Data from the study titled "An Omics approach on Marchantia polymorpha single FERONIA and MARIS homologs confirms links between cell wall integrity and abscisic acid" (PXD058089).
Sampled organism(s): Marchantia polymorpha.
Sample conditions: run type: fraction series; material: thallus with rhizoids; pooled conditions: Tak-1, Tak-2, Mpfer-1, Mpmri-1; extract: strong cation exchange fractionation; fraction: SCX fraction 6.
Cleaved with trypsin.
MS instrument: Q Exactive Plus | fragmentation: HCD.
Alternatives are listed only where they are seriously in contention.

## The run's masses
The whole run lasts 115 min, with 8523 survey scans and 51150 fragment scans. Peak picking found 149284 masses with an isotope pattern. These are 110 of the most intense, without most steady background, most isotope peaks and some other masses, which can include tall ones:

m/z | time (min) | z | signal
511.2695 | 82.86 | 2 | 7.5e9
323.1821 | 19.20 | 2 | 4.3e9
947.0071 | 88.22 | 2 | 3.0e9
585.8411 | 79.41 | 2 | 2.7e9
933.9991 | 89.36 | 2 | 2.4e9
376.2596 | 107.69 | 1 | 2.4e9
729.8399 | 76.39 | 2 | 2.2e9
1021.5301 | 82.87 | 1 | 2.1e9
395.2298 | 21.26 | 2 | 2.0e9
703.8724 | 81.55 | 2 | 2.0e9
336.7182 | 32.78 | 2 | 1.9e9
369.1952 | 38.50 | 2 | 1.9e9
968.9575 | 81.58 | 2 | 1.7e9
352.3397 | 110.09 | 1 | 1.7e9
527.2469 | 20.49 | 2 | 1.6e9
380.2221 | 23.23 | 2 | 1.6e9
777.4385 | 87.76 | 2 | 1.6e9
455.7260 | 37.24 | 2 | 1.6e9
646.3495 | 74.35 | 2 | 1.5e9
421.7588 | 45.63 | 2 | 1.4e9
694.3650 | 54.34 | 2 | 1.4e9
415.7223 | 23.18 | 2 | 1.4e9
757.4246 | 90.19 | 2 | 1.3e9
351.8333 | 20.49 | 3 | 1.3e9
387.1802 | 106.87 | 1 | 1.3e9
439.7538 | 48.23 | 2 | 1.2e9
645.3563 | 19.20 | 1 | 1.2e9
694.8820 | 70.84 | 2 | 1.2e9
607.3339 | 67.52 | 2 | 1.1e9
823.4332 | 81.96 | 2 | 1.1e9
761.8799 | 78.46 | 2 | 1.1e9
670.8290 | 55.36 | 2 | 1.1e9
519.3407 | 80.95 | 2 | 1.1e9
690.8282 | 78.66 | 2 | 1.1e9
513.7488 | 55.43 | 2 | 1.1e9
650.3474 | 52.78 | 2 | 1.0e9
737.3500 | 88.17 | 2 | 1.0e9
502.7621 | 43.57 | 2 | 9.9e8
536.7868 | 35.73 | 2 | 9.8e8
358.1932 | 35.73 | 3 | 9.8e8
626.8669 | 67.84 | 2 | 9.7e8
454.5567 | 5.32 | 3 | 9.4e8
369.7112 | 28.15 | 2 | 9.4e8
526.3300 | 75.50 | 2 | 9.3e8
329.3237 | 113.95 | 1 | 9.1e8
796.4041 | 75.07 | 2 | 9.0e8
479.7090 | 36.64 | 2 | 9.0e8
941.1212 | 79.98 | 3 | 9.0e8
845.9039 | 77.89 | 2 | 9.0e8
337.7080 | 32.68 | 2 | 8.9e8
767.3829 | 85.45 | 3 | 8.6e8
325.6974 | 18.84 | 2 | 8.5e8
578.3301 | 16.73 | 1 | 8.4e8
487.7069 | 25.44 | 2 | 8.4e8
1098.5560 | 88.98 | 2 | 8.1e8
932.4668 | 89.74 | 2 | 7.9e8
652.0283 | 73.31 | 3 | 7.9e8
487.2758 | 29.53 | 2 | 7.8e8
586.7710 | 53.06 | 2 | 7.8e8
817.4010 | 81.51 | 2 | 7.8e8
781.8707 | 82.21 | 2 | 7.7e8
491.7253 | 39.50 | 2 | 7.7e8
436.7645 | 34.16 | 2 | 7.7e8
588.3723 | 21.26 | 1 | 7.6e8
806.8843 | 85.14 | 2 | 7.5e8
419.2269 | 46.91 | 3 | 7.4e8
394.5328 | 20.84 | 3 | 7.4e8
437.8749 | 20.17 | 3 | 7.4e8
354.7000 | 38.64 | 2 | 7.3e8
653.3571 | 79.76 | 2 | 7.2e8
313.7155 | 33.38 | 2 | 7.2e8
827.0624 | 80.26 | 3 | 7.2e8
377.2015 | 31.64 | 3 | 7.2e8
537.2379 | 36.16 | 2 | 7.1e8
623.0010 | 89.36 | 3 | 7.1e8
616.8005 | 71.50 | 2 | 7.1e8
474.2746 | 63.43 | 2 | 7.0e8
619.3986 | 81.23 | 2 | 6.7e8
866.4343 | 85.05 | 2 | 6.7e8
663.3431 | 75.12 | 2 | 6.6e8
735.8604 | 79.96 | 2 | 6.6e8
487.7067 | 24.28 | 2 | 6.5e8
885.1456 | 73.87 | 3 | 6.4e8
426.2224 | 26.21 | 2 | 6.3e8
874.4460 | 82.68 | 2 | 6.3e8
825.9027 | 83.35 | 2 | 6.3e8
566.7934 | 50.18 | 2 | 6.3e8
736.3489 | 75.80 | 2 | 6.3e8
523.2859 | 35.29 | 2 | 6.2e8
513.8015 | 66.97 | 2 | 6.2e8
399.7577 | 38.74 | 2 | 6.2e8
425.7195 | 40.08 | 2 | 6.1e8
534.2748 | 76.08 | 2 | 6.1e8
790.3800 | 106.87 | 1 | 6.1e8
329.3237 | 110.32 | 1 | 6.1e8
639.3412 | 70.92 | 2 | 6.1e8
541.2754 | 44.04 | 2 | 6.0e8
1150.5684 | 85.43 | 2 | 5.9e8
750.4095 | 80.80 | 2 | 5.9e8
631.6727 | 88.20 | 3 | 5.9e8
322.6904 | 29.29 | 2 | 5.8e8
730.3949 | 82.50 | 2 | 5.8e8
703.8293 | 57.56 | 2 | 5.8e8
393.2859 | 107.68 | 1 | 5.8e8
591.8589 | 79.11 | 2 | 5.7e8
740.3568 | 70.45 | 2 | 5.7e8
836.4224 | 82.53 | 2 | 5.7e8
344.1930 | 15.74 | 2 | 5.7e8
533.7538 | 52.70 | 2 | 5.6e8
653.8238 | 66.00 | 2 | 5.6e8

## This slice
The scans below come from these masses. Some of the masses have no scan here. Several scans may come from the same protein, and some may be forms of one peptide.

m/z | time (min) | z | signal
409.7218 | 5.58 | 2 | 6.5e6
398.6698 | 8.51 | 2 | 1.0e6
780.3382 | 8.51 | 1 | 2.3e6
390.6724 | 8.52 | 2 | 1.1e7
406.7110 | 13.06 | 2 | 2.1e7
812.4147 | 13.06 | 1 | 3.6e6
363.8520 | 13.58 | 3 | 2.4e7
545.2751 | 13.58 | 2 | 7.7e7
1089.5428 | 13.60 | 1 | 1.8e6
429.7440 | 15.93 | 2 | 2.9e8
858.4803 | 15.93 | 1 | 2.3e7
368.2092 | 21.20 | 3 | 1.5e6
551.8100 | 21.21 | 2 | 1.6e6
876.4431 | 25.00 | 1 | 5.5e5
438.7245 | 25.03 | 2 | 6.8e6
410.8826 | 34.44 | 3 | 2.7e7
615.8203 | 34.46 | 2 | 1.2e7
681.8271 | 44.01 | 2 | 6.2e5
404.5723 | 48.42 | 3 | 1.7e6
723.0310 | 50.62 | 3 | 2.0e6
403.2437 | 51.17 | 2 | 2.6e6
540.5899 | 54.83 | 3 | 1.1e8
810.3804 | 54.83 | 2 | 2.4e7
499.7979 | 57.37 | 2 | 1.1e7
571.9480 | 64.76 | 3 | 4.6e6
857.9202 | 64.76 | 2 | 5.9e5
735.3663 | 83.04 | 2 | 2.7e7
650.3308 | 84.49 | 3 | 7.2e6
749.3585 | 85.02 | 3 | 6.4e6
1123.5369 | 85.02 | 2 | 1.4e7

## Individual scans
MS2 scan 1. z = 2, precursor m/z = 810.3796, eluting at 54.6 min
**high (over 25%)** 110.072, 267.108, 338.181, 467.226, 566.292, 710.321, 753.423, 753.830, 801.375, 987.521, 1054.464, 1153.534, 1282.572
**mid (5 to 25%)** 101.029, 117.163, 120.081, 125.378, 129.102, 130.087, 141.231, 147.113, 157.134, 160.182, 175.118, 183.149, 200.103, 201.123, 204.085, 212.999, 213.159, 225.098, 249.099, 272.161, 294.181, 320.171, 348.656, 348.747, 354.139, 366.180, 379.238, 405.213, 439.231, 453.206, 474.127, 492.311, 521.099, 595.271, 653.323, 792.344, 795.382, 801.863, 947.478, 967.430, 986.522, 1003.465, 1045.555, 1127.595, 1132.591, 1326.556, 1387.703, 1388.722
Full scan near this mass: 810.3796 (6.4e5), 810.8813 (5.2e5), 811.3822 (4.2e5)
Peptide candidates: {"LSHEVSGDSLGDEFK": "almost certain"}
Protein: 40S ribosomal protein S6 (AXG93_4316s1390, A0A176VUQ7)
Annotated peaks: 110.07 (imm(H)); 120.08 (imm(F)); 129.10 (y1-H2O); 130.09 (y1-NH3); 147.11 (y1); 201.12 (b2); 225.10 (int. SH); 249.10 (int. HE-H2O); 267.11 (int. HE); 294.18 (y2); 320.17 (b3-H2O); 338.18 (b3); 354.14 (int. SHE); 405.21 (y3-H2O); 439.23 (a4); 453.21 (int. SHEV); 467.23 (b4); 566.29 (b5); 595.27 (y5); 653.32 (b6); 710.32 (y13(2+)); 753.83 (y14(2+)); 795.38 (y7); 801.38 (parent-H2O(2+)); 801.86 (parent-NH3(2+)); 967.43 (y9); 1054.46 (y10); 1153.53 (y11); 1282.57 (y12)

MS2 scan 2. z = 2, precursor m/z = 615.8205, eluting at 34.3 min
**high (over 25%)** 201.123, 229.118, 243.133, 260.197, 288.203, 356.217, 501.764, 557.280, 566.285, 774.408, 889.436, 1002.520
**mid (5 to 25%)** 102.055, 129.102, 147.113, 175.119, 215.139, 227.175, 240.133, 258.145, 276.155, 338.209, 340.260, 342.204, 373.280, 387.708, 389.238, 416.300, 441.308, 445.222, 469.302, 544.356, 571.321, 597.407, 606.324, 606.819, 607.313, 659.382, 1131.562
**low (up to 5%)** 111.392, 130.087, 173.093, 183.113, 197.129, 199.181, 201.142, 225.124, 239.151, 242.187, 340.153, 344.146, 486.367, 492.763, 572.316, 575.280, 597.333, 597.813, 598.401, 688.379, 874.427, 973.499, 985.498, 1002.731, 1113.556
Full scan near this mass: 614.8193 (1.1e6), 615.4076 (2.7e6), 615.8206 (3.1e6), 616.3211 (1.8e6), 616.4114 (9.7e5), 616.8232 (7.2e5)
Peptide candidates: {"VEIDDDQKLR": "almost certain"}
Protein: 40S ribosomal protein S6 (AXG93_4316s1390, A0A176VUQ7)
Annotated peaks: 102.06 (imm(E)); 175.12 (y1); 201.12 (a2); 215.14 (int. EI-CO); 225.12 (int. EI-H2O); 229.12 (b2); 242.19 (int. KL); 243.13 (int. EI); 288.20 (y2); 342.20 (b3); 344.15 (int. IDD); 387.71 (y6(2+)); 416.30 (y3); 445.22 (y7(2+)); 492.76 (y8-H2O(2+)); 501.76 (y8(2+)); 544.36 (y4); 557.28 (y9-H2O(2+)); 566.29 (y9(2+)); 606.82 (parent-H2O(2+)); 659.38 (y5); 774.41 (y6); 889.44 (y7); 985.50 (y8-NH3); 1002.52 (y8); 1113.56 (y9-H2O); 1131.56 (y9)

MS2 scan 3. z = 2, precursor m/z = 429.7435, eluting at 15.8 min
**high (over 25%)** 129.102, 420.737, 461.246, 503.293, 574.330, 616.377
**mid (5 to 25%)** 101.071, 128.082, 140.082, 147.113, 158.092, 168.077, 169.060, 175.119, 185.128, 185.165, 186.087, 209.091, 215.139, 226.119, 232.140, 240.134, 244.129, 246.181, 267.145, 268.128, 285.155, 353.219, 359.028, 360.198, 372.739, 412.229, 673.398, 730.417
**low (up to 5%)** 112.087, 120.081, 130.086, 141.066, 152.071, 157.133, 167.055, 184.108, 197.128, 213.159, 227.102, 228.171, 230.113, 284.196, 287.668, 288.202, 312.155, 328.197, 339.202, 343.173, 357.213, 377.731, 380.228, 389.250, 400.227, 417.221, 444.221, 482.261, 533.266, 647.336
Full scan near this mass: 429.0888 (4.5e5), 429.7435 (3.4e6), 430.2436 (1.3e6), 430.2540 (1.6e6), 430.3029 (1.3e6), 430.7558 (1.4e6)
Peptide candidates: {"QGVITQGR": "almost certain"}
Protein: 40S ribosomal protein S6 (AXG93_4316s1390, A0A176VUQ7)
Annotated peaks: 101.07 (a1); 112.09 (imm(R-NH3)); 158.09 (a2); 168.08 (b2-H2O); 169.06 (b2-NH3); 175.12 (y1); 185.17 (int. VI-CO); 186.09 (b2); 197.13 (int. IT-H2O); 213.16 (int. VI); 215.14 (int. IT); 230.11 (int. TQ); 232.14 (y2); 267.15 (b3-H2O); 268.13 (b3-NH3); 285.16 (b3); 287.67 (y5(2+)); 328.20 (y6-H2O(2+)); 343.17 (y3-NH3); 360.20 (y3); 380.23 (b4-H2O); 420.74 (parent-H2O(2+)); 444.22 (y4-NH3); 461.25 (y4); 482.26 (b5-NH3); 574.33 (y5); 673.40 (y6); 730.42 (y7)

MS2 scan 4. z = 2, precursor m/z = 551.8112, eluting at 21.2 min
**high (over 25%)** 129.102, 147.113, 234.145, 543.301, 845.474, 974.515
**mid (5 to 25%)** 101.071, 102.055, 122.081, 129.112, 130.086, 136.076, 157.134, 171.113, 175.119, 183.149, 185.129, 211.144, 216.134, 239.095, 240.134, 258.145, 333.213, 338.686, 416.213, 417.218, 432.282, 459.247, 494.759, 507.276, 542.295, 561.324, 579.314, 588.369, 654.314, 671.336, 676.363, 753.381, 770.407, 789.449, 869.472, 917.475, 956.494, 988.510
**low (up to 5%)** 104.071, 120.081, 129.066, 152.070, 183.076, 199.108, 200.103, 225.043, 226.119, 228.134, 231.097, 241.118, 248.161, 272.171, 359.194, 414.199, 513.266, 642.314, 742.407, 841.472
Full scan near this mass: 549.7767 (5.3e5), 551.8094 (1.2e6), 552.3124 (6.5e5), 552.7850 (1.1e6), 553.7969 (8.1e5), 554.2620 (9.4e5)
Peptide candidates: {"KEGNLEVVSK": "almost certain"}
Protein: Uncharacterized protein (AXG93_1160s1010, A0A176VP44)
Annotated peaks: 102.06 (imm(E)); 129.10 (y1-H2O); 130.09 (y1-NH3); 147.11 (y1); 216.13 (y2-H2O); 228.13 (int. NL); 234.15 (y2); 240.13 (b2-H2O); 241.12 (b2-NH3); 258.15 (b2); 333.21 (y3); 414.20 (int. EGNL); 432.28 (y4); 542.30 (b5); 543.30 (parent-NH3(2+)); 561.32 (y5); 654.31 (b6-NH3); 671.34 (b6); 742.41 (a7); 753.38 (b7-NH3); 770.41 (b7); 841.47 (a8); 845.47 (y8); 869.47 (b8); 974.52 (y9)

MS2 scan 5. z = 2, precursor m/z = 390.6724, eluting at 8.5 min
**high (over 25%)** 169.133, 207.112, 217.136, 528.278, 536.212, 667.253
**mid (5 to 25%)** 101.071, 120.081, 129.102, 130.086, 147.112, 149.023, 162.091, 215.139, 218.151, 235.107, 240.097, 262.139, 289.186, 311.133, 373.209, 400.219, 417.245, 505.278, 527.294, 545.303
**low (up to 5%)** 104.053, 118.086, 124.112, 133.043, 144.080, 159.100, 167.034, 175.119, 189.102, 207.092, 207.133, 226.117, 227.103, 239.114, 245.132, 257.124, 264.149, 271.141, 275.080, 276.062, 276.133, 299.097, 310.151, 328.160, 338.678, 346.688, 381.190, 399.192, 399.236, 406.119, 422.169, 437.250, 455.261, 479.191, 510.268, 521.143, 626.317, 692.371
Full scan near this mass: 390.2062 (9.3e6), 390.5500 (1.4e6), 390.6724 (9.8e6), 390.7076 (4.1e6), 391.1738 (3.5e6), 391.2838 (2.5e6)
Peptide candidates: {"IMGGC[Carbamidomethyl]DK": "almost certain"}
Protein: 40S ribosomal protein S6 (AXG93_4316s1390, A0A176VUQ7)
Annotated peaks: 104.05 (imm(M)); 129.10 (y1-H2O); 130.09 (y1-NH3); 133.04 (imm(C(cam))); 147.11 (y1); 217.14 (a2); 240.10 (y4(2+)); 245.13 (b2); 262.14 (y2); 275.08 (int. GGC[Carbamidomethyl]); 406.12 (int. MGGC[Carbamidomethyl]); 422.17 (y3); 479.19 (y4); 536.21 (y5); 667.25 (y6)
Further peaks fit a co-eluting peptide: SFQQAAK/2 at m/z 390.21, with 218.15 (y2); 235.11 (b2); 289.19 (y3); 417.25 (y4); 545.30 (y5); 692.37 (y6)

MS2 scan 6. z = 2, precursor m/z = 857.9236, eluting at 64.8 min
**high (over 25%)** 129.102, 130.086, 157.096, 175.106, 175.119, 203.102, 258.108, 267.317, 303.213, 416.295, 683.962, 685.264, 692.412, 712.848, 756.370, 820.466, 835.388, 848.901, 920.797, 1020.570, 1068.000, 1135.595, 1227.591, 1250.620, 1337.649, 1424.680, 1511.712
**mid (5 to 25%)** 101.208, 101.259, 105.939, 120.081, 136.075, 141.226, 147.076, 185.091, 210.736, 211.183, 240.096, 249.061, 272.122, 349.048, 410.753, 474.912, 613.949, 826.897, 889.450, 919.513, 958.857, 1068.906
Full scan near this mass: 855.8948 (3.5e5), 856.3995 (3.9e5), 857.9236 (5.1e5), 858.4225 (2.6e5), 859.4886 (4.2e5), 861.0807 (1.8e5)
Peptide candidates: {"TTSSSDDTVQEFLKR picked at isotope +1": "almost certain"}
Protein: Uncharacterized protein (AXG93_1130s1460, A0A176VHK2)
Annotated peaks: 120.08 (imm(F)); 175.11 (a2); 175.12 (y1); 185.09 (b2-H2O); 203.10 (b2); 240.10 (int. QE-H2O); 258.11 (int. QE); 272.12 (b3-H2O); 303.21 (y2); 416.30 (y3); 692.41 (y5); 712.85 (y12(2+)); 756.37 (y13(2+)); 820.47 (y6); 848.90 (parent-NH3(2+)); 919.51 (y7); 1020.57 (y8); 1135.60 (y9); 1250.62 (y10); 1337.65 (y11); 1424.68 (y12); 1511.71 (y13)

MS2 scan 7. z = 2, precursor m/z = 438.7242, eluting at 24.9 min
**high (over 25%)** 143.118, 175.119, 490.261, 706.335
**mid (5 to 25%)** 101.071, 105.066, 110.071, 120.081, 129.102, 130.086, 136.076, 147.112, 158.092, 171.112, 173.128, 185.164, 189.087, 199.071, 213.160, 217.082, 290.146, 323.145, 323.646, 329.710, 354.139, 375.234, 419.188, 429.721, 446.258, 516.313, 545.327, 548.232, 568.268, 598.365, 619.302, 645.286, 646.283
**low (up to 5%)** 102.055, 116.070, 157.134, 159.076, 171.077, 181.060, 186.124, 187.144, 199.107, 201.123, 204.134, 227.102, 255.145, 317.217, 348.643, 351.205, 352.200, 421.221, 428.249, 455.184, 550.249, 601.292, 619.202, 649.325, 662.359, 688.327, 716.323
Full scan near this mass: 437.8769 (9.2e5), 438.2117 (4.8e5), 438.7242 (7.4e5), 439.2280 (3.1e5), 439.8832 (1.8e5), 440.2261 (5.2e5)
Peptide candidates: {"GLSEDTVR": "highly likely"}
Protein: Uncharacterized protein (AXG93_1130s1460, A0A176VHK2)
Annotated peaks: 102.06 (imm(E)); 143.12 (a2); 158.09 (y1-NH3); 171.11 (b2); 173.13 (int. LS-CO); 175.12 (y1); 189.09 (int. SE-CO); 199.07 (int. SE-H2O); 201.12 (int. LS); 217.08 (int. SE); 375.23 (y3); 429.72 (parent-H2O(2+)); 490.26 (y4); 601.29 (y5-H2O); 619.30 (y5); 688.33 (y6-H2O); 706.34 (y6)
Further peaks fit a co-eluting peptide: LTHTDVPEEDR/3 at m/z 437.88, with 290.15 (y2); 352.20 (b3); 419.19 (y3); 548.23 (y4); 568.27 (b5); 645.29 (y5)

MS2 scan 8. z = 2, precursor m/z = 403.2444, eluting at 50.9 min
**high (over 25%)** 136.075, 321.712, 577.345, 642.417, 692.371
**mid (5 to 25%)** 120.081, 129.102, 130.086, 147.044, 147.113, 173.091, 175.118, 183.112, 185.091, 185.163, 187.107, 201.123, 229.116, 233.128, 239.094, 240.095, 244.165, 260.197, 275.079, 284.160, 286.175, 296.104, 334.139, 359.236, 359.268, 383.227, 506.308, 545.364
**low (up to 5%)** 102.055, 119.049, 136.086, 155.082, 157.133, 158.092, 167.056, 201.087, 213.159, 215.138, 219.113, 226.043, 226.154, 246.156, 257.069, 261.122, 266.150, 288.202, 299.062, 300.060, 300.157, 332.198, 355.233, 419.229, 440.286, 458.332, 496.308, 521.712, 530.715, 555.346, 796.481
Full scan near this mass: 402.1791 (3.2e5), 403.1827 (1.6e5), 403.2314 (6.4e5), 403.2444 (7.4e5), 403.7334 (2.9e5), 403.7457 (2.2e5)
Peptide candidates: {"YPSVVLK": "highly likely"}
Protein: Uncharacterized protein (AXG93_1130s1460, A0A176VHK2)
Annotated peaks: 129.10 (y1-H2O); 130.09 (y1-NH3); 136.08 (imm(Y)); 147.11 (y1); 233.13 (a2); 260.20 (y2); 261.12 (b2); 266.15 (int. PSV-H2O); 284.16 (int. PSV); 286.18 (int. SVV); 321.71 (y6(2+)); 359.27 (y3); 383.23 (int. PSVV); 458.33 (y4); 496.31 (int. PSVVL); 545.36 (y5); 642.42 (y6)
Further peaks fit a co-eluting peptide: LDAFLAR/2 at m/z 403.23, with 175.12 (y1); 229.12 (b2); 246.16 (y2); 300.16 (b3); 359.24 (y3); 506.31 (y4); 577.35 (y5); 692.37 (y6)

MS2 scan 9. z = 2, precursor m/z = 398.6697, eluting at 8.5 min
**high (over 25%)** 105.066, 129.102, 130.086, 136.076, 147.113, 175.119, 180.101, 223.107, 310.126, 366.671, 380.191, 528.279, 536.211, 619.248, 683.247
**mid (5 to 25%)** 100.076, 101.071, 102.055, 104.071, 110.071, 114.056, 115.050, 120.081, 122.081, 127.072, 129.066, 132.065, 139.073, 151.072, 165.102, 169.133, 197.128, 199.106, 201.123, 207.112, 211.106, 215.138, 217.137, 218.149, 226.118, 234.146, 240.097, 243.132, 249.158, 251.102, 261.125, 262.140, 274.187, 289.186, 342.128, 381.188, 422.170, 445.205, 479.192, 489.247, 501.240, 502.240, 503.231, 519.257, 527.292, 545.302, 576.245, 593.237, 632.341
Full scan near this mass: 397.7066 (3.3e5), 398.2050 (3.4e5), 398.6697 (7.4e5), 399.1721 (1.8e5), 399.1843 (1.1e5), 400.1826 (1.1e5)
Relative to scan 5, the neutral mass is about 15.99 Da heavier. Recurring here: that scan's y1, y2, y3, y4, y4(2+) and y5. Moved by the same mass: that scan's b2 to 261.13, y6 to 683.25.
Peptide candidates: {"IM[Oxidation]GGC[Carbamidomethyl]DK": "almost certain"}
Protein: 40S ribosomal protein S6 (AXG93_4316s1390, A0A176VUQ7)
Annotated peaks: 129.10 (y1-H2O); 130.09 (y1-NH3); 147.11 (y1); 197.13 (b2-CH4SO); 240.10 (y4(2+)); 261.13 (b2); 262.14 (y2); 310.13 (y6-CH4SO(2+)); 342.13 (y6(2+)); 366.67 (parent-CH4SO(2+)); 422.17 (y3); 479.19 (y4); 536.21 (y5); 619.25 (y6-CH4SO); 683.25 (y6)

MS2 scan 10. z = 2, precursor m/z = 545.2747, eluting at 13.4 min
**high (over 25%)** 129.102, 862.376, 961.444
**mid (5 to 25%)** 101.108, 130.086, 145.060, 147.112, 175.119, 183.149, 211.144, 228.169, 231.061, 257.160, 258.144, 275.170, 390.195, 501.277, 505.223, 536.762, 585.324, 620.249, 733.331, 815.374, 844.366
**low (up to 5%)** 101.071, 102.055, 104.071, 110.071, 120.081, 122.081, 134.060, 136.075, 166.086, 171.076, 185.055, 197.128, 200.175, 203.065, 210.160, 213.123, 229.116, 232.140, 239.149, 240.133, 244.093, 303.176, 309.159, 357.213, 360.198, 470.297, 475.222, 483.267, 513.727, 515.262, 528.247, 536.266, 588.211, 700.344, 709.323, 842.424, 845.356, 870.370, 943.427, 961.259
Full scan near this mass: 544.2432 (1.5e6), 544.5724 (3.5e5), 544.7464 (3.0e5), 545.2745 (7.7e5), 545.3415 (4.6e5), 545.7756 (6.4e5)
Peptide candidates: {"KVEIDDDQK": "almost certain"}
Protein: 40S ribosomal protein S6 (AXG93_4316s1390, A0A176VUQ7)
Annotated peaks: 101.07 (imm(Q)); 101.11 (a1); 102.06 (imm(E)); 129.10 (y1-H2O); 130.09 (y1-NH3); 147.11 (y1); 200.18 (a2); 203.07 (int. DD-CO); 210.16 (b2-H2O); 211.14 (b2-NH3); 228.17 (b2); 229.12 (int. VE); 231.06 (int. DD); 244.09 (int. DQ); 257.16 (y2-H2O); 258.14 (y2-NH3); 275.17 (y2); 357.21 (b3); 390.20 (y3); 470.30 (b4); 505.22 (y4); 536.27 (parent-H2O(2+)); 536.76 (parent-NH3(2+)); 585.32 (b5); 620.25 (y5); 700.34 (b6); 733.33 (y6); 815.37 (b7); 844.37 (y7-H2O); 845.36 (y7-NH3); 862.38 (y7); 943.43 (b8); 961.44 (y8)

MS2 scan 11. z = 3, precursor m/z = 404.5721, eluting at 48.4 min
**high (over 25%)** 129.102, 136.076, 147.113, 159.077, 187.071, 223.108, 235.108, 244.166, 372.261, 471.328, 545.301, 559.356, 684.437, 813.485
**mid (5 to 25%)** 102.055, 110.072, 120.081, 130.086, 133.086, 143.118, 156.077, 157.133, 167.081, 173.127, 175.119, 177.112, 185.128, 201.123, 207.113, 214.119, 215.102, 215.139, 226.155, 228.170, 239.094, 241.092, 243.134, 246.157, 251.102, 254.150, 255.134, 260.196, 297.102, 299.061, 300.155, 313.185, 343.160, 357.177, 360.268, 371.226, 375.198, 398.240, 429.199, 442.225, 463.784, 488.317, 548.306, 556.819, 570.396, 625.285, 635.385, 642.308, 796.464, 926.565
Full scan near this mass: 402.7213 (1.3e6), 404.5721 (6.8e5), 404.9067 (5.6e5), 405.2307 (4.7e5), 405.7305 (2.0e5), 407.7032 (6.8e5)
Peptide candidates: {"VN[Deamidated]ALENVVKPK": "almost certain"}
Protein: V-type proton ATPase subunit D (Mp_3g08620, A0AAF6AYR2)
Annotated peaks: 102.06 (imm(E)); 129.10 (y1-H2O); 130.09 (y1-NH3); 147.11 (y1); 215.10 (b2); 226.16 (y2-H2O); 244.17 (y2); 300.16 (int. N[Deamidated]AL); 313.19 (int. NVV); 343.16 (int. ENV); 357.18 (int. LEN); 372.26 (y3); 398.24 (y7-H2O(2+)); 429.20 (int. N[Deamidated]ALE); 463.78 (y8(2+)); 471.33 (y4); 548.31 (y10-NH3(2+)); 556.82 (y10(2+)); 570.40 (y5); 625.29 (b6-NH3); 642.31 (b6); 684.44 (y6); 813.49 (y7); 926.57 (y8)

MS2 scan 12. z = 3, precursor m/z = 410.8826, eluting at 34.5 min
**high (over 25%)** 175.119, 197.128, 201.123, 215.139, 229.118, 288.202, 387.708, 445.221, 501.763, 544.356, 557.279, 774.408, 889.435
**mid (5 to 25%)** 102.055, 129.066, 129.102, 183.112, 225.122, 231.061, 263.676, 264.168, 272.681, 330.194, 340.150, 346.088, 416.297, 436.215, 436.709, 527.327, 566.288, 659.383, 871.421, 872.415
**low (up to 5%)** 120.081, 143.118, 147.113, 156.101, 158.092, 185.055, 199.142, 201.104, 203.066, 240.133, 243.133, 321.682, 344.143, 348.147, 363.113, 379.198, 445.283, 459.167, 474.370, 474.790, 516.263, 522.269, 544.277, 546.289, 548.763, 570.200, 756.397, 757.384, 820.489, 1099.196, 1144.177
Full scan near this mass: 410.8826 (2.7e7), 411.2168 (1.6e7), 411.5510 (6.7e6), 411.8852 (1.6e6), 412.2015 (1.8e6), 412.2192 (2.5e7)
Same neutral mass as scan 2, at another charge and at about the same time. Shared peaks include scan 2's y4, y5, y6, y6(2+), y7, y7(2+), y8(2+) and y9(2+).
Peptide candidates: {"VEIDDDQKLR": "almost certain"}
Protein: 40S ribosomal protein S6 (AXG93_4316s1390, A0A176VUQ7)
Annotated peaks: 102.06 (imm(E)); 158.09 (y1-NH3); 175.12 (y1); 201.12 (a2); 203.07 (int. DD-CO); 215.14 (int. EI-CO); 225.12 (int. EI-H2O); 229.12 (b2); 231.06 (int. DD); 243.13 (int. EI); 264.17 (y4-NH3(2+)); 272.68 (y4(2+)); 288.20 (y2); 321.68 (y5-NH3(2+)); 330.19 (y5(2+)); 344.14 (int. IDD); 346.09 (int. DDD); 379.20 (y6-NH3(2+)); 387.71 (y6(2+)); 416.30 (y3); 436.22 (y7-H2O(2+)); 436.71 (y7-NH3(2+)); 445.22 (y7(2+)); 501.76 (y8(2+)); 527.33 (y4-NH3); 544.36 (y4); 557.28 (y9-H2O(2+)); 566.29 (y9(2+)); 659.38 (y5); 756.40 (y6-H2O); 757.38 (y6-NH3); 774.41 (y6); 871.42 (y7-H2O); 872.42 (y7-NH3); 889.44 (y7)

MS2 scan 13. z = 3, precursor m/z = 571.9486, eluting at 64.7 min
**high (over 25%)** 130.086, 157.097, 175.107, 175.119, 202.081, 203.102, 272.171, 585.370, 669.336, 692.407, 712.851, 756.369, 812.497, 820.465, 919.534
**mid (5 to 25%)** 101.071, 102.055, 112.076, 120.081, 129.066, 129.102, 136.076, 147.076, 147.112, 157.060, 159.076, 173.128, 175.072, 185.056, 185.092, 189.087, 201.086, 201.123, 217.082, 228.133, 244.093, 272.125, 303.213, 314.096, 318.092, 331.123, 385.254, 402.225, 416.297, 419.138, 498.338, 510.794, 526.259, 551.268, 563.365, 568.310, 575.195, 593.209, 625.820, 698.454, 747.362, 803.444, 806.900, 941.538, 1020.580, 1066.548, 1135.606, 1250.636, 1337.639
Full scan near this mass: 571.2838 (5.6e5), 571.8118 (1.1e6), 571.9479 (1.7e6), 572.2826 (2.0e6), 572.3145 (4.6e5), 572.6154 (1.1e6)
Peptide candidates: {"TTSSSDDTVQEFLKR": "almost certain"}
Protein: Uncharacterized protein (AXG93_1130s1460, A0A176VHK2)
Annotated peaks: 101.07 (imm(Q)); 102.06 (imm(E)); 120.08 (imm(F)); 147.08 (int. SS-CO); 157.06 (int. SS-H2O); 173.13 (int. TV-CO); 175.07 (int. SS); 175.11 (a2); 175.12 (y1); 185.09 (b2-H2O); 189.09 (int. TS); 201.12 (int. TV); 203.10 (b2); 217.08 (int. DT); 228.13 (int. VQ); 272.13 (b3-H2O); 303.21 (y2); 318.09 (int. SDD); 402.23 (y6-NH3(2+)); 416.30 (y3); 419.14 (int. SDDT); 510.79 (y8(2+)); 563.37 (y4); 568.31 (y9(2+)); 625.82 (y10(2+)); 669.34 (y11(2+)); 692.41 (y5); 712.85 (y12(2+)); 747.36 (y13-H2O(2+)); 756.37 (y13(2+)); 803.44 (y6-NH3); 820.47 (y6); 919.53 (y7); 1020.58 (y8); 1135.61 (y9); 1250.64 (y10)

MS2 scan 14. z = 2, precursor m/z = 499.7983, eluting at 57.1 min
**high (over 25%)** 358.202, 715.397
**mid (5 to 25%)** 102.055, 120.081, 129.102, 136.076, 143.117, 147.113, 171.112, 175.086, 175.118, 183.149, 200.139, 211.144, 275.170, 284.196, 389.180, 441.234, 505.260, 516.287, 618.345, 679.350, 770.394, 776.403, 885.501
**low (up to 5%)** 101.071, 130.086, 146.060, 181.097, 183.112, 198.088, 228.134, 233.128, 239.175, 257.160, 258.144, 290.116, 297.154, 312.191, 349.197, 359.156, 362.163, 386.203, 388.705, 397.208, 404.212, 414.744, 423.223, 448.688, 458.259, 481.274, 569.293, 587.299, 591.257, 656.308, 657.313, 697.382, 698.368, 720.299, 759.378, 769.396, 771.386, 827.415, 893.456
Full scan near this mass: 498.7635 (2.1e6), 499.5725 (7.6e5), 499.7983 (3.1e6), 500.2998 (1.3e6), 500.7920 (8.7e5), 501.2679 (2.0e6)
Peptide candidates: {"LGIPITEQK": "almost certain"}
Protein: Uncharacterized protein (AXG93_1130s1460, A0A176VHK2)
Annotated peaks: 101.07 (imm(Q)); 102.06 (imm(E)); 129.10 (y1-H2O); 130.09 (y1-NH3); 143.12 (a2); 147.11 (y1); 171.11 (b2); 183.15 (int. IP-CO); 211.14 (int. IP); 257.16 (y2-H2O); 258.14 (y2-NH3); 275.17 (y2); 284.20 (b3); 312.19 (int. PIT); 349.20 (y6-H2O(2+)); 358.20 (y6(2+)); 359.16 (int. TEQ); 386.20 (y3-H2O); 404.21 (y3); 414.74 (y7(2+)); 441.23 (int. PITE); 505.26 (y4); 569.29 (int. PITEQ); 618.35 (y5); 697.38 (y6-H2O); 698.37 (y6-NH3); 715.40 (y6); 885.50 (y8)

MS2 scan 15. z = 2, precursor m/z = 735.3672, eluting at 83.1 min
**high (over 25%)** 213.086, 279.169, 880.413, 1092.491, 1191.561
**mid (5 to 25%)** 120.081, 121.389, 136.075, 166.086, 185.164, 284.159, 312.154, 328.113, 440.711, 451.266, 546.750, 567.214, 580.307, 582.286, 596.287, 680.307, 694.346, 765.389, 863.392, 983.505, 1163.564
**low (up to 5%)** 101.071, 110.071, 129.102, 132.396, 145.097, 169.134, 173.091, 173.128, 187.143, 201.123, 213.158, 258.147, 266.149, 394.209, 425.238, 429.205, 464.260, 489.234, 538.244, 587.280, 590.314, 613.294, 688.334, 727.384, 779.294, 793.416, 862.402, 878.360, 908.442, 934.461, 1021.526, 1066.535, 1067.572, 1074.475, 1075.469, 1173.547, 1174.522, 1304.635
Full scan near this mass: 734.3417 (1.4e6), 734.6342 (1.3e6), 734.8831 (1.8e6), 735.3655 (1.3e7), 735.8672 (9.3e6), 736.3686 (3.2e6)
Peptide candidates: {"SLLHENADPDVIF": "almost certain"}
Protein: V-type proton ATPase subunit D (Mp_3g08620, A0AAF6AYR2)
Annotated peaks: 110.07 (imm(H)); 120.08 (imm(F)); 166.09 (y1); 173.13 (a2); 185.16 (int. VI-CO); 201.12 (b2); 213.09 (int. DP); 213.16 (int. VI); 279.17 (y2); 312.15 (int. PDV); 328.11 (int. DPD); 425.24 (int. PDVI); 440.71 (b8(2+)); 451.27 (b4); 489.23 (b9(2+)); 546.75 (b10(2+)); 580.31 (b5); 587.28 (b11-H2O(2+)); 590.31 (y5); 596.29 (b11(2+)); 694.35 (b6); 765.39 (b7); 862.40 (b8-H2O); 863.39 (b8-NH3); 880.41 (b8); 1074.48 (b10-H2O); 1075.47 (b10-NH3); 1092.49 (b10); 1163.56 (a11); 1173.55 (b11-H2O); 1191.56 (b11); 1304.64 (b12)

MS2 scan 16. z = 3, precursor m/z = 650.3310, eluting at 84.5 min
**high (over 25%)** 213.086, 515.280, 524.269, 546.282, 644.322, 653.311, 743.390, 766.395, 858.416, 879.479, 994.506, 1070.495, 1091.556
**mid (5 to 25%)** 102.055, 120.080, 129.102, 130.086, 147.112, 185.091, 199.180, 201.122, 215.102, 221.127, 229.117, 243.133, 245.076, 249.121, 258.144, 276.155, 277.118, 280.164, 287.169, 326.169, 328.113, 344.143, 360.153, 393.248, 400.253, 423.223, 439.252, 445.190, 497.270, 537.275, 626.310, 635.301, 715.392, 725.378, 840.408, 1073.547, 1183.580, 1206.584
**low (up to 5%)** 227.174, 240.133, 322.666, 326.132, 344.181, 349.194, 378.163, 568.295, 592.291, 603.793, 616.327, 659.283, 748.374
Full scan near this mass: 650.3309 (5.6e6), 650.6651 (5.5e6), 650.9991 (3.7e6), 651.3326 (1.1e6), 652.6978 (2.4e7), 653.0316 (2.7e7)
Peptide candidates: {"KASLDEVDPDLLETFEK": "almost certain"}
Protein: Uncharacterized protein (AXG93_1130s1460, A0A176VHK2)
Annotated peaks: 102.06 (imm(E)); 120.08 (imm(F)); 129.10 (y1-H2O); 130.09 (y1-NH3); 147.11 (y1); 185.09 (int. DP-CO); 199.18 (int. LL-CO); 201.12 (int. SL); 213.09 (int. DP); 215.10 (int. VD); 221.13 (int. TF-CO); 227.17 (int. LL); 229.12 (int. LD); 243.13 (int. LE); 245.08 (int. DE); 249.12 (int. TF); 258.14 (b5(2+)); 276.16 (y2); 277.12 (int. FE); 287.17 (b3); 322.67 (b6(2+)); 326.13 (int. DEV-H2O); 326.17 (int. PDL); 328.11 (int. DPD); 344.14 (int. DEV); 344.18 (int. LET); 360.15 (int. ETF-H2O); 378.16 (int. ETF); 400.25 (b4); 423.22 (y3); 439.25 (int. PDLL); 445.19 (int. SLDE); 497.27 (b5-H2O); 515.28 (b5); 524.27 (y4); 537.28 (y9-H2O(2+)); 546.28 (y9(2+)); 568.30 (int. PDLLE); 592.29 (b11(2+)); 603.79 (y10(2+)); 616.33 (a6); 626.31 (b6-H2O); 635.30 (y5-H2O); 644.32 (b6); 653.31 (y5); 715.39 (a7); 725.38 (b7-H2O); 743.39 (b7); 766.40 (y6); 840.41 (b8-H2O); 858.42 (b8); 879.48 (y7); 994.51 (y8); 1070.50 (b10); 1073.55 (y9-H2O); 1091.56 (y9); 1183.58 (b11); 1206.58 (y10)

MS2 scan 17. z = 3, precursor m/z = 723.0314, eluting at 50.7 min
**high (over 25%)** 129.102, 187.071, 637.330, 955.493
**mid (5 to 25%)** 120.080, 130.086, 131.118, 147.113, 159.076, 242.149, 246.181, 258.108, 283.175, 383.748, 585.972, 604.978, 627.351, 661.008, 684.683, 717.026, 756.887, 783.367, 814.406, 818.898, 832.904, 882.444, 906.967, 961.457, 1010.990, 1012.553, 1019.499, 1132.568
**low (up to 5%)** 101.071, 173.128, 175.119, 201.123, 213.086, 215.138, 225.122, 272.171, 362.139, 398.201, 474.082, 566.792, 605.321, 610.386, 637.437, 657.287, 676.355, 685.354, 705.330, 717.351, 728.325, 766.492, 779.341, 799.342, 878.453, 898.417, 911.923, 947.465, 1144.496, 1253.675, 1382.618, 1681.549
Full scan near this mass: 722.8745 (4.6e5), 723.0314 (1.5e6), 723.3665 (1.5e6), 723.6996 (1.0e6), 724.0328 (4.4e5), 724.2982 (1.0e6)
Peptide candidates: {"DAAPGKDGSDAAVMDRPPAVVK": "almost certain"}
Protein: Uncharacterized protein (AXG93_1130s1460, A0A176VHK2)
Annotated peaks: 129.10 (y1-H2O); 130.09 (y1-NH3); 147.11 (y1); 159.08 (a2); 173.13 (y3(2+)); 187.07 (b2); 242.15 (int. AAV); 246.18 (y2); 258.11 (b3); 283.18 (int. PGK); 383.75 (y7(2+)); 398.20 (int. PGKD); 610.39 (y6); 627.35 (y12(2+)); 637.33 (y19(3+)); 661.01 (y20(3+)); 676.36 (y13-NH3(2+)); 684.68 (y21(3+)); 717.03 (parent-H2O(3+)); 717.35 (parent-NH3(3+)); 756.89 (y15(2+)); 766.49 (y7); 779.34 (b16(2+)); 814.41 (y16(2+)); 878.45 (y17(2+)); 906.97 (y18(2+)); 911.92 (b19(2+)); 955.49 (y19(2+)); 961.46 (b20(2+)); 1010.99 (b21(2+)); 1012.55 (y9)

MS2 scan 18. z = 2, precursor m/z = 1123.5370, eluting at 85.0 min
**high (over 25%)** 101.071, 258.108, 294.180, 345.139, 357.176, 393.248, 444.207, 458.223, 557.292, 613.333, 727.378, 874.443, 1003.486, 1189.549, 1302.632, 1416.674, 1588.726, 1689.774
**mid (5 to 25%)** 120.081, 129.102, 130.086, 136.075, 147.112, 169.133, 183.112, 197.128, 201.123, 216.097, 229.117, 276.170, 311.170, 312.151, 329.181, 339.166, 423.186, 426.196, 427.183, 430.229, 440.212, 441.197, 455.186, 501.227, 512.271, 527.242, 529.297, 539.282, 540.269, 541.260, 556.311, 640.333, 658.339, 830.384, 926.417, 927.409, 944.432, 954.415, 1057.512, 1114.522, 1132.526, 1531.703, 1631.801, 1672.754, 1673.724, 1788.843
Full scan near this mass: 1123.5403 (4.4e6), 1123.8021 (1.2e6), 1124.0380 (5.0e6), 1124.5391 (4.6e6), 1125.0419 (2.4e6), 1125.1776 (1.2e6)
Peptide candidates: {"LSQEVTGDNLGEEFNGYVFK": "almost certain"}
Protein: a variant or close relative of 40S ribosomal protein S6 (AXG93_4316s1390, A0A176VUQ7)
Annotated peaks: 101.07 (imm(Q)); 120.08 (imm(F)); 129.10 (y1-H2O); 130.09 (y1-NH3); 136.08 (imm(Y)); 147.11 (y1); 183.11 (b2-H2O); 201.12 (b2); 216.10 (int. SQ); 229.12 (int. EV); 258.11 (int. QE); 276.17 (y2-H2O); 294.18 (y2); 311.17 (b3-H2O); 312.15 (b3-NH3); 329.18 (b3); 339.17 (int. QEV-H2O); 345.14 (int. SQE); 357.18 (int. QEV); 393.25 (y3); 430.23 (a4); 440.21 (b4-H2O); 441.20 (b4-NH3); 444.21 (int. SQEV); 458.22 (b4); 529.30 (a5); 539.28 (b5-H2O); 540.27 (b5-NH3); 556.31 (y4); 557.29 (b5); 613.33 (y5); 640.33 (b6-H2O); 658.34 (b6); 727.38 (y6); 830.38 (b8); 874.44 (y7); 926.42 (b9-H2O); 927.41 (b9-NH3); 944.43 (b9); 1003.49 (y8); 1057.51 (b10); 1132.53 (y9); 1189.55 (y10); 1302.63 (y11); 1416.67 (y12); 1531.70 (y13); 1588.73 (y14); 1672.75 (b16-H2O); 1673.72 (b16-NH3); 1689.77 (y15); 1788.84 (y16)

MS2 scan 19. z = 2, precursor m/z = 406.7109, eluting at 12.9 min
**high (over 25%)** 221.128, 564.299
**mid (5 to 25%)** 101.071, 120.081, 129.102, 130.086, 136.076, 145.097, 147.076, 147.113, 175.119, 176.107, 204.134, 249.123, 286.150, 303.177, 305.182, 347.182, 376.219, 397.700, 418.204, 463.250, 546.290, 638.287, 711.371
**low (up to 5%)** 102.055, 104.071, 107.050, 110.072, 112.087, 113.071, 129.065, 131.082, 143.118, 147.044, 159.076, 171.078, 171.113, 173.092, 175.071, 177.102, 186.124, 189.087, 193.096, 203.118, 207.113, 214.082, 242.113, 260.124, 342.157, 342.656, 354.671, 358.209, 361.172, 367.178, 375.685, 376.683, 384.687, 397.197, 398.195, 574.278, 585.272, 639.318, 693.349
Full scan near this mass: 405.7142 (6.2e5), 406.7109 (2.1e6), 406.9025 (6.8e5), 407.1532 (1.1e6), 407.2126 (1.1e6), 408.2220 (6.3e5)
Peptide candidates: {"TFTSATGK": "almost certain"}
Protein: 40S ribosomal protein S6 (AXG93_4316s1390, A0A176VUQ7)
Annotated peaks: 120.08 (imm(F)); 129.10 (y1-H2O); 130.09 (y1-NH3); 131.08 (int. SA-CO); 145.10 (int. AT-CO); 147.11 (y1); 159.08 (int. SA); 171.08 (int. TS-H2O); 173.09 (int. AT); 186.12 (y2-H2O); 189.09 (int. TS); 204.13 (y2); 221.13 (a2); 242.11 (int. TSA-H2O); 249.12 (b2); 260.12 (int. TSA); 305.18 (y3); 347.18 (y7-H2O(2+)); 358.21 (y4-H2O); 361.17 (int. TSAT); 376.22 (y4); 398.20 (parent-NH3(2+)); 463.25 (y5); 546.29 (y6-H2O); 564.30 (y6); 693.35 (y7-H2O); 711.37 (y7)

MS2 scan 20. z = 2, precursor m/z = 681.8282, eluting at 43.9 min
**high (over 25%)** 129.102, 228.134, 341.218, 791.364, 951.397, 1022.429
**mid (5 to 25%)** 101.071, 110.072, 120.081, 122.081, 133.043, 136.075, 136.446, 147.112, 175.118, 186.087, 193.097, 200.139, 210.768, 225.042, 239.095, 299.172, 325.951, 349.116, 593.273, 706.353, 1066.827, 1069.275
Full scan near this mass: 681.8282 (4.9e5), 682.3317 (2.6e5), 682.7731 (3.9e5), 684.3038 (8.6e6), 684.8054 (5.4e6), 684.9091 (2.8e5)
Peptide candidates: {"LNIAC[Carbamidomethyl]PTTGC[Carbamidomethyl]QK": "almost certain"}
Protein: 40S ribosomal protein S6 (AXG93_4316s1390, A0A176VUQ7)
Annotated peaks: 101.07 (imm(Q)); 129.10 (y1-H2O); 133.04 (imm(C(cam))); 147.11 (y1); 200.14 (a2); 228.13 (b2); 299.17 (int. NIA); 341.22 (b3); 593.27 (y5); 791.36 (y7); 951.40 (y8); 1022.43 (y9)

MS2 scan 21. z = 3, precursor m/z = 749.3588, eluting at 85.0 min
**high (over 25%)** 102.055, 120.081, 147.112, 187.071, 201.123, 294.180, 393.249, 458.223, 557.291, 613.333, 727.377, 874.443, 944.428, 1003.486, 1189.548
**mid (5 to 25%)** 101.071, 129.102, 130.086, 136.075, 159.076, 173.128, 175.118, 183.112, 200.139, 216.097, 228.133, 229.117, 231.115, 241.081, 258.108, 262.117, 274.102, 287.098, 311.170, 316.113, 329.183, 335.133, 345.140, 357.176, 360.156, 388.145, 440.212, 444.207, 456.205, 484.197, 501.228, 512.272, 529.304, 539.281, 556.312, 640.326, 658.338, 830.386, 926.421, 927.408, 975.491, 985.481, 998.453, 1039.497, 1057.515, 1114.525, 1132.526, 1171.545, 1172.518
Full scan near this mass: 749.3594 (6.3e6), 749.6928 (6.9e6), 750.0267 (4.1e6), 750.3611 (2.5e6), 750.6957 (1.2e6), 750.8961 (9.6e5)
Same neutral mass as scan 18, at another charge and at about the same time. The peaks in common include scan 18's y3, y4, y5, y6, y7, y8, y9 and y10.
Peptide candidates: {"LSQEVTGDNLGEEFNGYVFK": "almost certain"}
Protein: a variant or close relative of 40S ribosomal protein S6 (AXG93_4316s1390, A0A176VUQ7)
Annotated peaks: 101.07 (imm(Q)); 102.06 (imm(E)); 120.08 (imm(F)); 129.10 (y1-H2O); 130.09 (y1-NH3); 136.08 (imm(Y)); 147.11 (y1); 159.08 (int. TG); 173.13 (a2); 183.11 (b2-H2O); 187.07 (int. GE); 200.14 (int. NL-CO); 201.12 (b2); 216.10 (int. SQ); 228.13 (int. NL); 229.12 (int. EV); 258.11 (int. QE); 262.12 (int. FN); 274.10 (int. TGD); 287.10 (int. GDN); 294.18 (y2); 311.17 (b3-H2O); 316.11 (int. GEE); 329.18 (b3); 335.13 (int. NGY); 345.14 (int. SQE); 357.18 (int. QEV); 388.15 (int. TGDN); 393.25 (y3); 440.21 (b4-H2O); 444.21 (int. SQEV); 458.22 (b4); 539.28 (b5-H2O); 556.31 (y4); 557.29 (b5); 613.33 (y5); 640.33 (b6-H2O); 658.34 (b6); 727.38 (y6); 830.39 (b8); 874.44 (y7); 926.42 (b9-H2O); 927.41 (b9-NH3); 944.43 (b9); 985.48 (y8-H2O); 1003.49 (y8); 1039.50 (b10-H2O); 1057.52 (b10); 1114.53 (b11); 1132.53 (y9); 1171.55 (y10-H2O); 1172.52 (y10-NH3); 1189.55 (y10)

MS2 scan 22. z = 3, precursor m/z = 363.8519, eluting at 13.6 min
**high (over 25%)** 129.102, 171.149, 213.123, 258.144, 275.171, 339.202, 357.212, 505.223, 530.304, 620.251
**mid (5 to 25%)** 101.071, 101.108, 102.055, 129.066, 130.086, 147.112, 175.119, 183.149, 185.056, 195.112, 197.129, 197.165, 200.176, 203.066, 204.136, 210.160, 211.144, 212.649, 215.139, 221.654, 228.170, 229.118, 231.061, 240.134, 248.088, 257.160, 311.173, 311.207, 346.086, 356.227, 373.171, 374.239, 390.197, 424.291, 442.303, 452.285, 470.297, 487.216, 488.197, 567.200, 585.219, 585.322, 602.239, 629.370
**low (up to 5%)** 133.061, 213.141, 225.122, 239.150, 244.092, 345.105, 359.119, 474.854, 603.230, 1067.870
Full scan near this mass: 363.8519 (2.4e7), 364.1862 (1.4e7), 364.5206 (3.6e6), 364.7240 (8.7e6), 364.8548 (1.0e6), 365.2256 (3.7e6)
The same neutral mass as scan 10, at another charge and at about the same time. Shared peaks include that scan's b3, b4, b5, y1, y2, y3, y4 and y5.
Peptide candidates: {"KVEIDDDQK": "almost certain"}
Protein: 40S ribosomal protein S6 (AXG93_4316s1390, A0A176VUQ7)
Annotated peaks: 101.07 (imm(Q)); 101.11 (a1); 102.06 (imm(E)); 129.10 (y1-H2O); 130.09 (y1-NH3); 147.11 (y1); 200.18 (a2); 203.07 (int. DD-CO); 210.16 (b2-H2O); 211.14 (b2-NH3); 228.17 (b2); 229.12 (int. VE); 231.06 (int. DD); 244.09 (int. DQ); 257.16 (y2-H2O); 258.14 (y2-NH3); 275.17 (y2); 339.20 (b3-H2O); 346.09 (int. DDD); 357.21 (b3); 359.12 (int. DDQ); 373.17 (y3-NH3); 390.20 (y3); 442.30 (a4); 452.29 (b4-H2O); 470.30 (b4); 487.22 (y4-H2O); 488.20 (y4-NH3); 505.22 (y4); 585.32 (b5); 602.24 (y5-H2O); 603.23 (y5-NH3); 620.25 (y5)

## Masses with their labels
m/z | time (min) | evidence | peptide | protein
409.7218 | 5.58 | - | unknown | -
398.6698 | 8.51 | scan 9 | IM[Oxidation]GGC[Carbamidomethyl]DK | 40S ribosomal protein S6 (A0A176VUQ7)
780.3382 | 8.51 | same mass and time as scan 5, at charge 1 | IMGGC[Carbamidomethyl]DK | 40S ribosomal protein S6 (A0A176VUQ7)
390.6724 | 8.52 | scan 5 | IMGGC[Carbamidomethyl]DK | 40S ribosomal protein S6 (A0A176VUQ7)
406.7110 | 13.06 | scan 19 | TFTSATGK | 40S ribosomal protein S6 (A0A176VUQ7)
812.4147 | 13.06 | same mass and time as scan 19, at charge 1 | TFTSATGK | 40S ribosomal protein S6 (A0A176VUQ7)
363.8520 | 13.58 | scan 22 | KVEIDDDQK | 40S ribosomal protein S6 (A0A176VUQ7)
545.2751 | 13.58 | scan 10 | KVEIDDDQK | 40S ribosomal protein S6 (A0A176VUQ7)
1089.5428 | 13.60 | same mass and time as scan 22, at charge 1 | KVEIDDDQK | 40S ribosomal protein S6 (A0A176VUQ7)
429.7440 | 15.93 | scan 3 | QGVITQGR | 40S ribosomal protein S6 (A0A176VUQ7)
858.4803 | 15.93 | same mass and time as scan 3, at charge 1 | QGVITQGR | 40S ribosomal protein S6 (A0A176VUQ7)
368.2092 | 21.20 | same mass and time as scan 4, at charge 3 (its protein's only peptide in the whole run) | KEGNLEVVSK | Uncharacterized protein (A0A176VP44) (rests on one peptide)
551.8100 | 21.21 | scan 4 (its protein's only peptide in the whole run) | KEGNLEVVSK | Uncharacterized protein (A0A176VP44) (rests on one peptide)
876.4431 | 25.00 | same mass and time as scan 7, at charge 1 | GLSEDTVR | Uncharacterized protein (A0A176VHK2)
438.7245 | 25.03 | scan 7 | GLSEDTVR | Uncharacterized protein (A0A176VHK2)
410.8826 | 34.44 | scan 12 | VEIDDDQKLR | 40S ribosomal protein S6 (A0A176VUQ7)
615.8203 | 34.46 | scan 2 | VEIDDDQKLR | 40S ribosomal protein S6 (A0A176VUQ7)
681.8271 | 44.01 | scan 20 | LNIAC[Carbamidomethyl]PTTGC[Carbamidomethyl]QK | 40S ribosomal protein S6 (A0A176VUQ7)
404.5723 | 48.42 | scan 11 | VN[Deamidated]ALENVVKPK | V-type proton ATPase subunit D (A0AAF6AYR2)
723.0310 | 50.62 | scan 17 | DAAPGKDGSDAAVMDRPPAVVK | Uncharacterized protein (A0A176VHK2)
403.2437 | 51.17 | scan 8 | YPSVVLK | Uncharacterized protein (A0A176VHK2)
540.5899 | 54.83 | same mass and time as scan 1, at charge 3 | LSHEVSGDSLGDEFK | 40S ribosomal protein S6 (A0A176VUQ7)
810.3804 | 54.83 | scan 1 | LSHEVSGDSLGDEFK | 40S ribosomal protein S6 (A0A176VUQ7)
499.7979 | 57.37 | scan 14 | LGIPITEQK | Uncharacterized protein (A0A176VHK2)
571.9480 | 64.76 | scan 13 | TTSSSDDTVQEFLKR | Uncharacterized protein (A0A176VHK2)
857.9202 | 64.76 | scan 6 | TTSSSDDTVQEFLKR picked at isotope +1 | Uncharacterized protein (A0A176VHK2)
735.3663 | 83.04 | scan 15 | SLLHENADPDVIF | V-type proton ATPase subunit D (A0AAF6AYR2)
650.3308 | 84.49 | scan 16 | KASLDEVDPDLLETFEK | Uncharacterized protein (A0A176VHK2)
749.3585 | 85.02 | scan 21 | LSQEVTGDNLGEEFNGYVFK | a variant or close relative of 40S ribosomal protein S6 (A0A176VUQ7)
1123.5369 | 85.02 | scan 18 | LSQEVTGDNLGEEFNGYVFK | a variant or close relative of 40S ribosomal protein S6 (A0A176VUQ7)

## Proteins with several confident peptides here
- Scans 1, 2, 3, 5, 9, 10, 12, 18, 19, 20, 21 and 22: 8 peptides of 40S ribosomal protein S6 (AXG93_4316s1390, A0A176VUQ7) or of its close relatives.
- Scans 6, 7, 8, 13, 14, 16 and 17: 6 peptides of Uncharacterized protein (AXG93_1130s1460, A0A176VHK2). These scans cover residues 80-116, 134-141, 197-222 and 417-423 of its 583 residues.
- Scans 11 and 15: 2 peptides of V-type proton ATPase subunit D (Mp_3g08620, A0AAF6AYR2). These scans cover residues 172-182 and 281-293 of its 293 residues.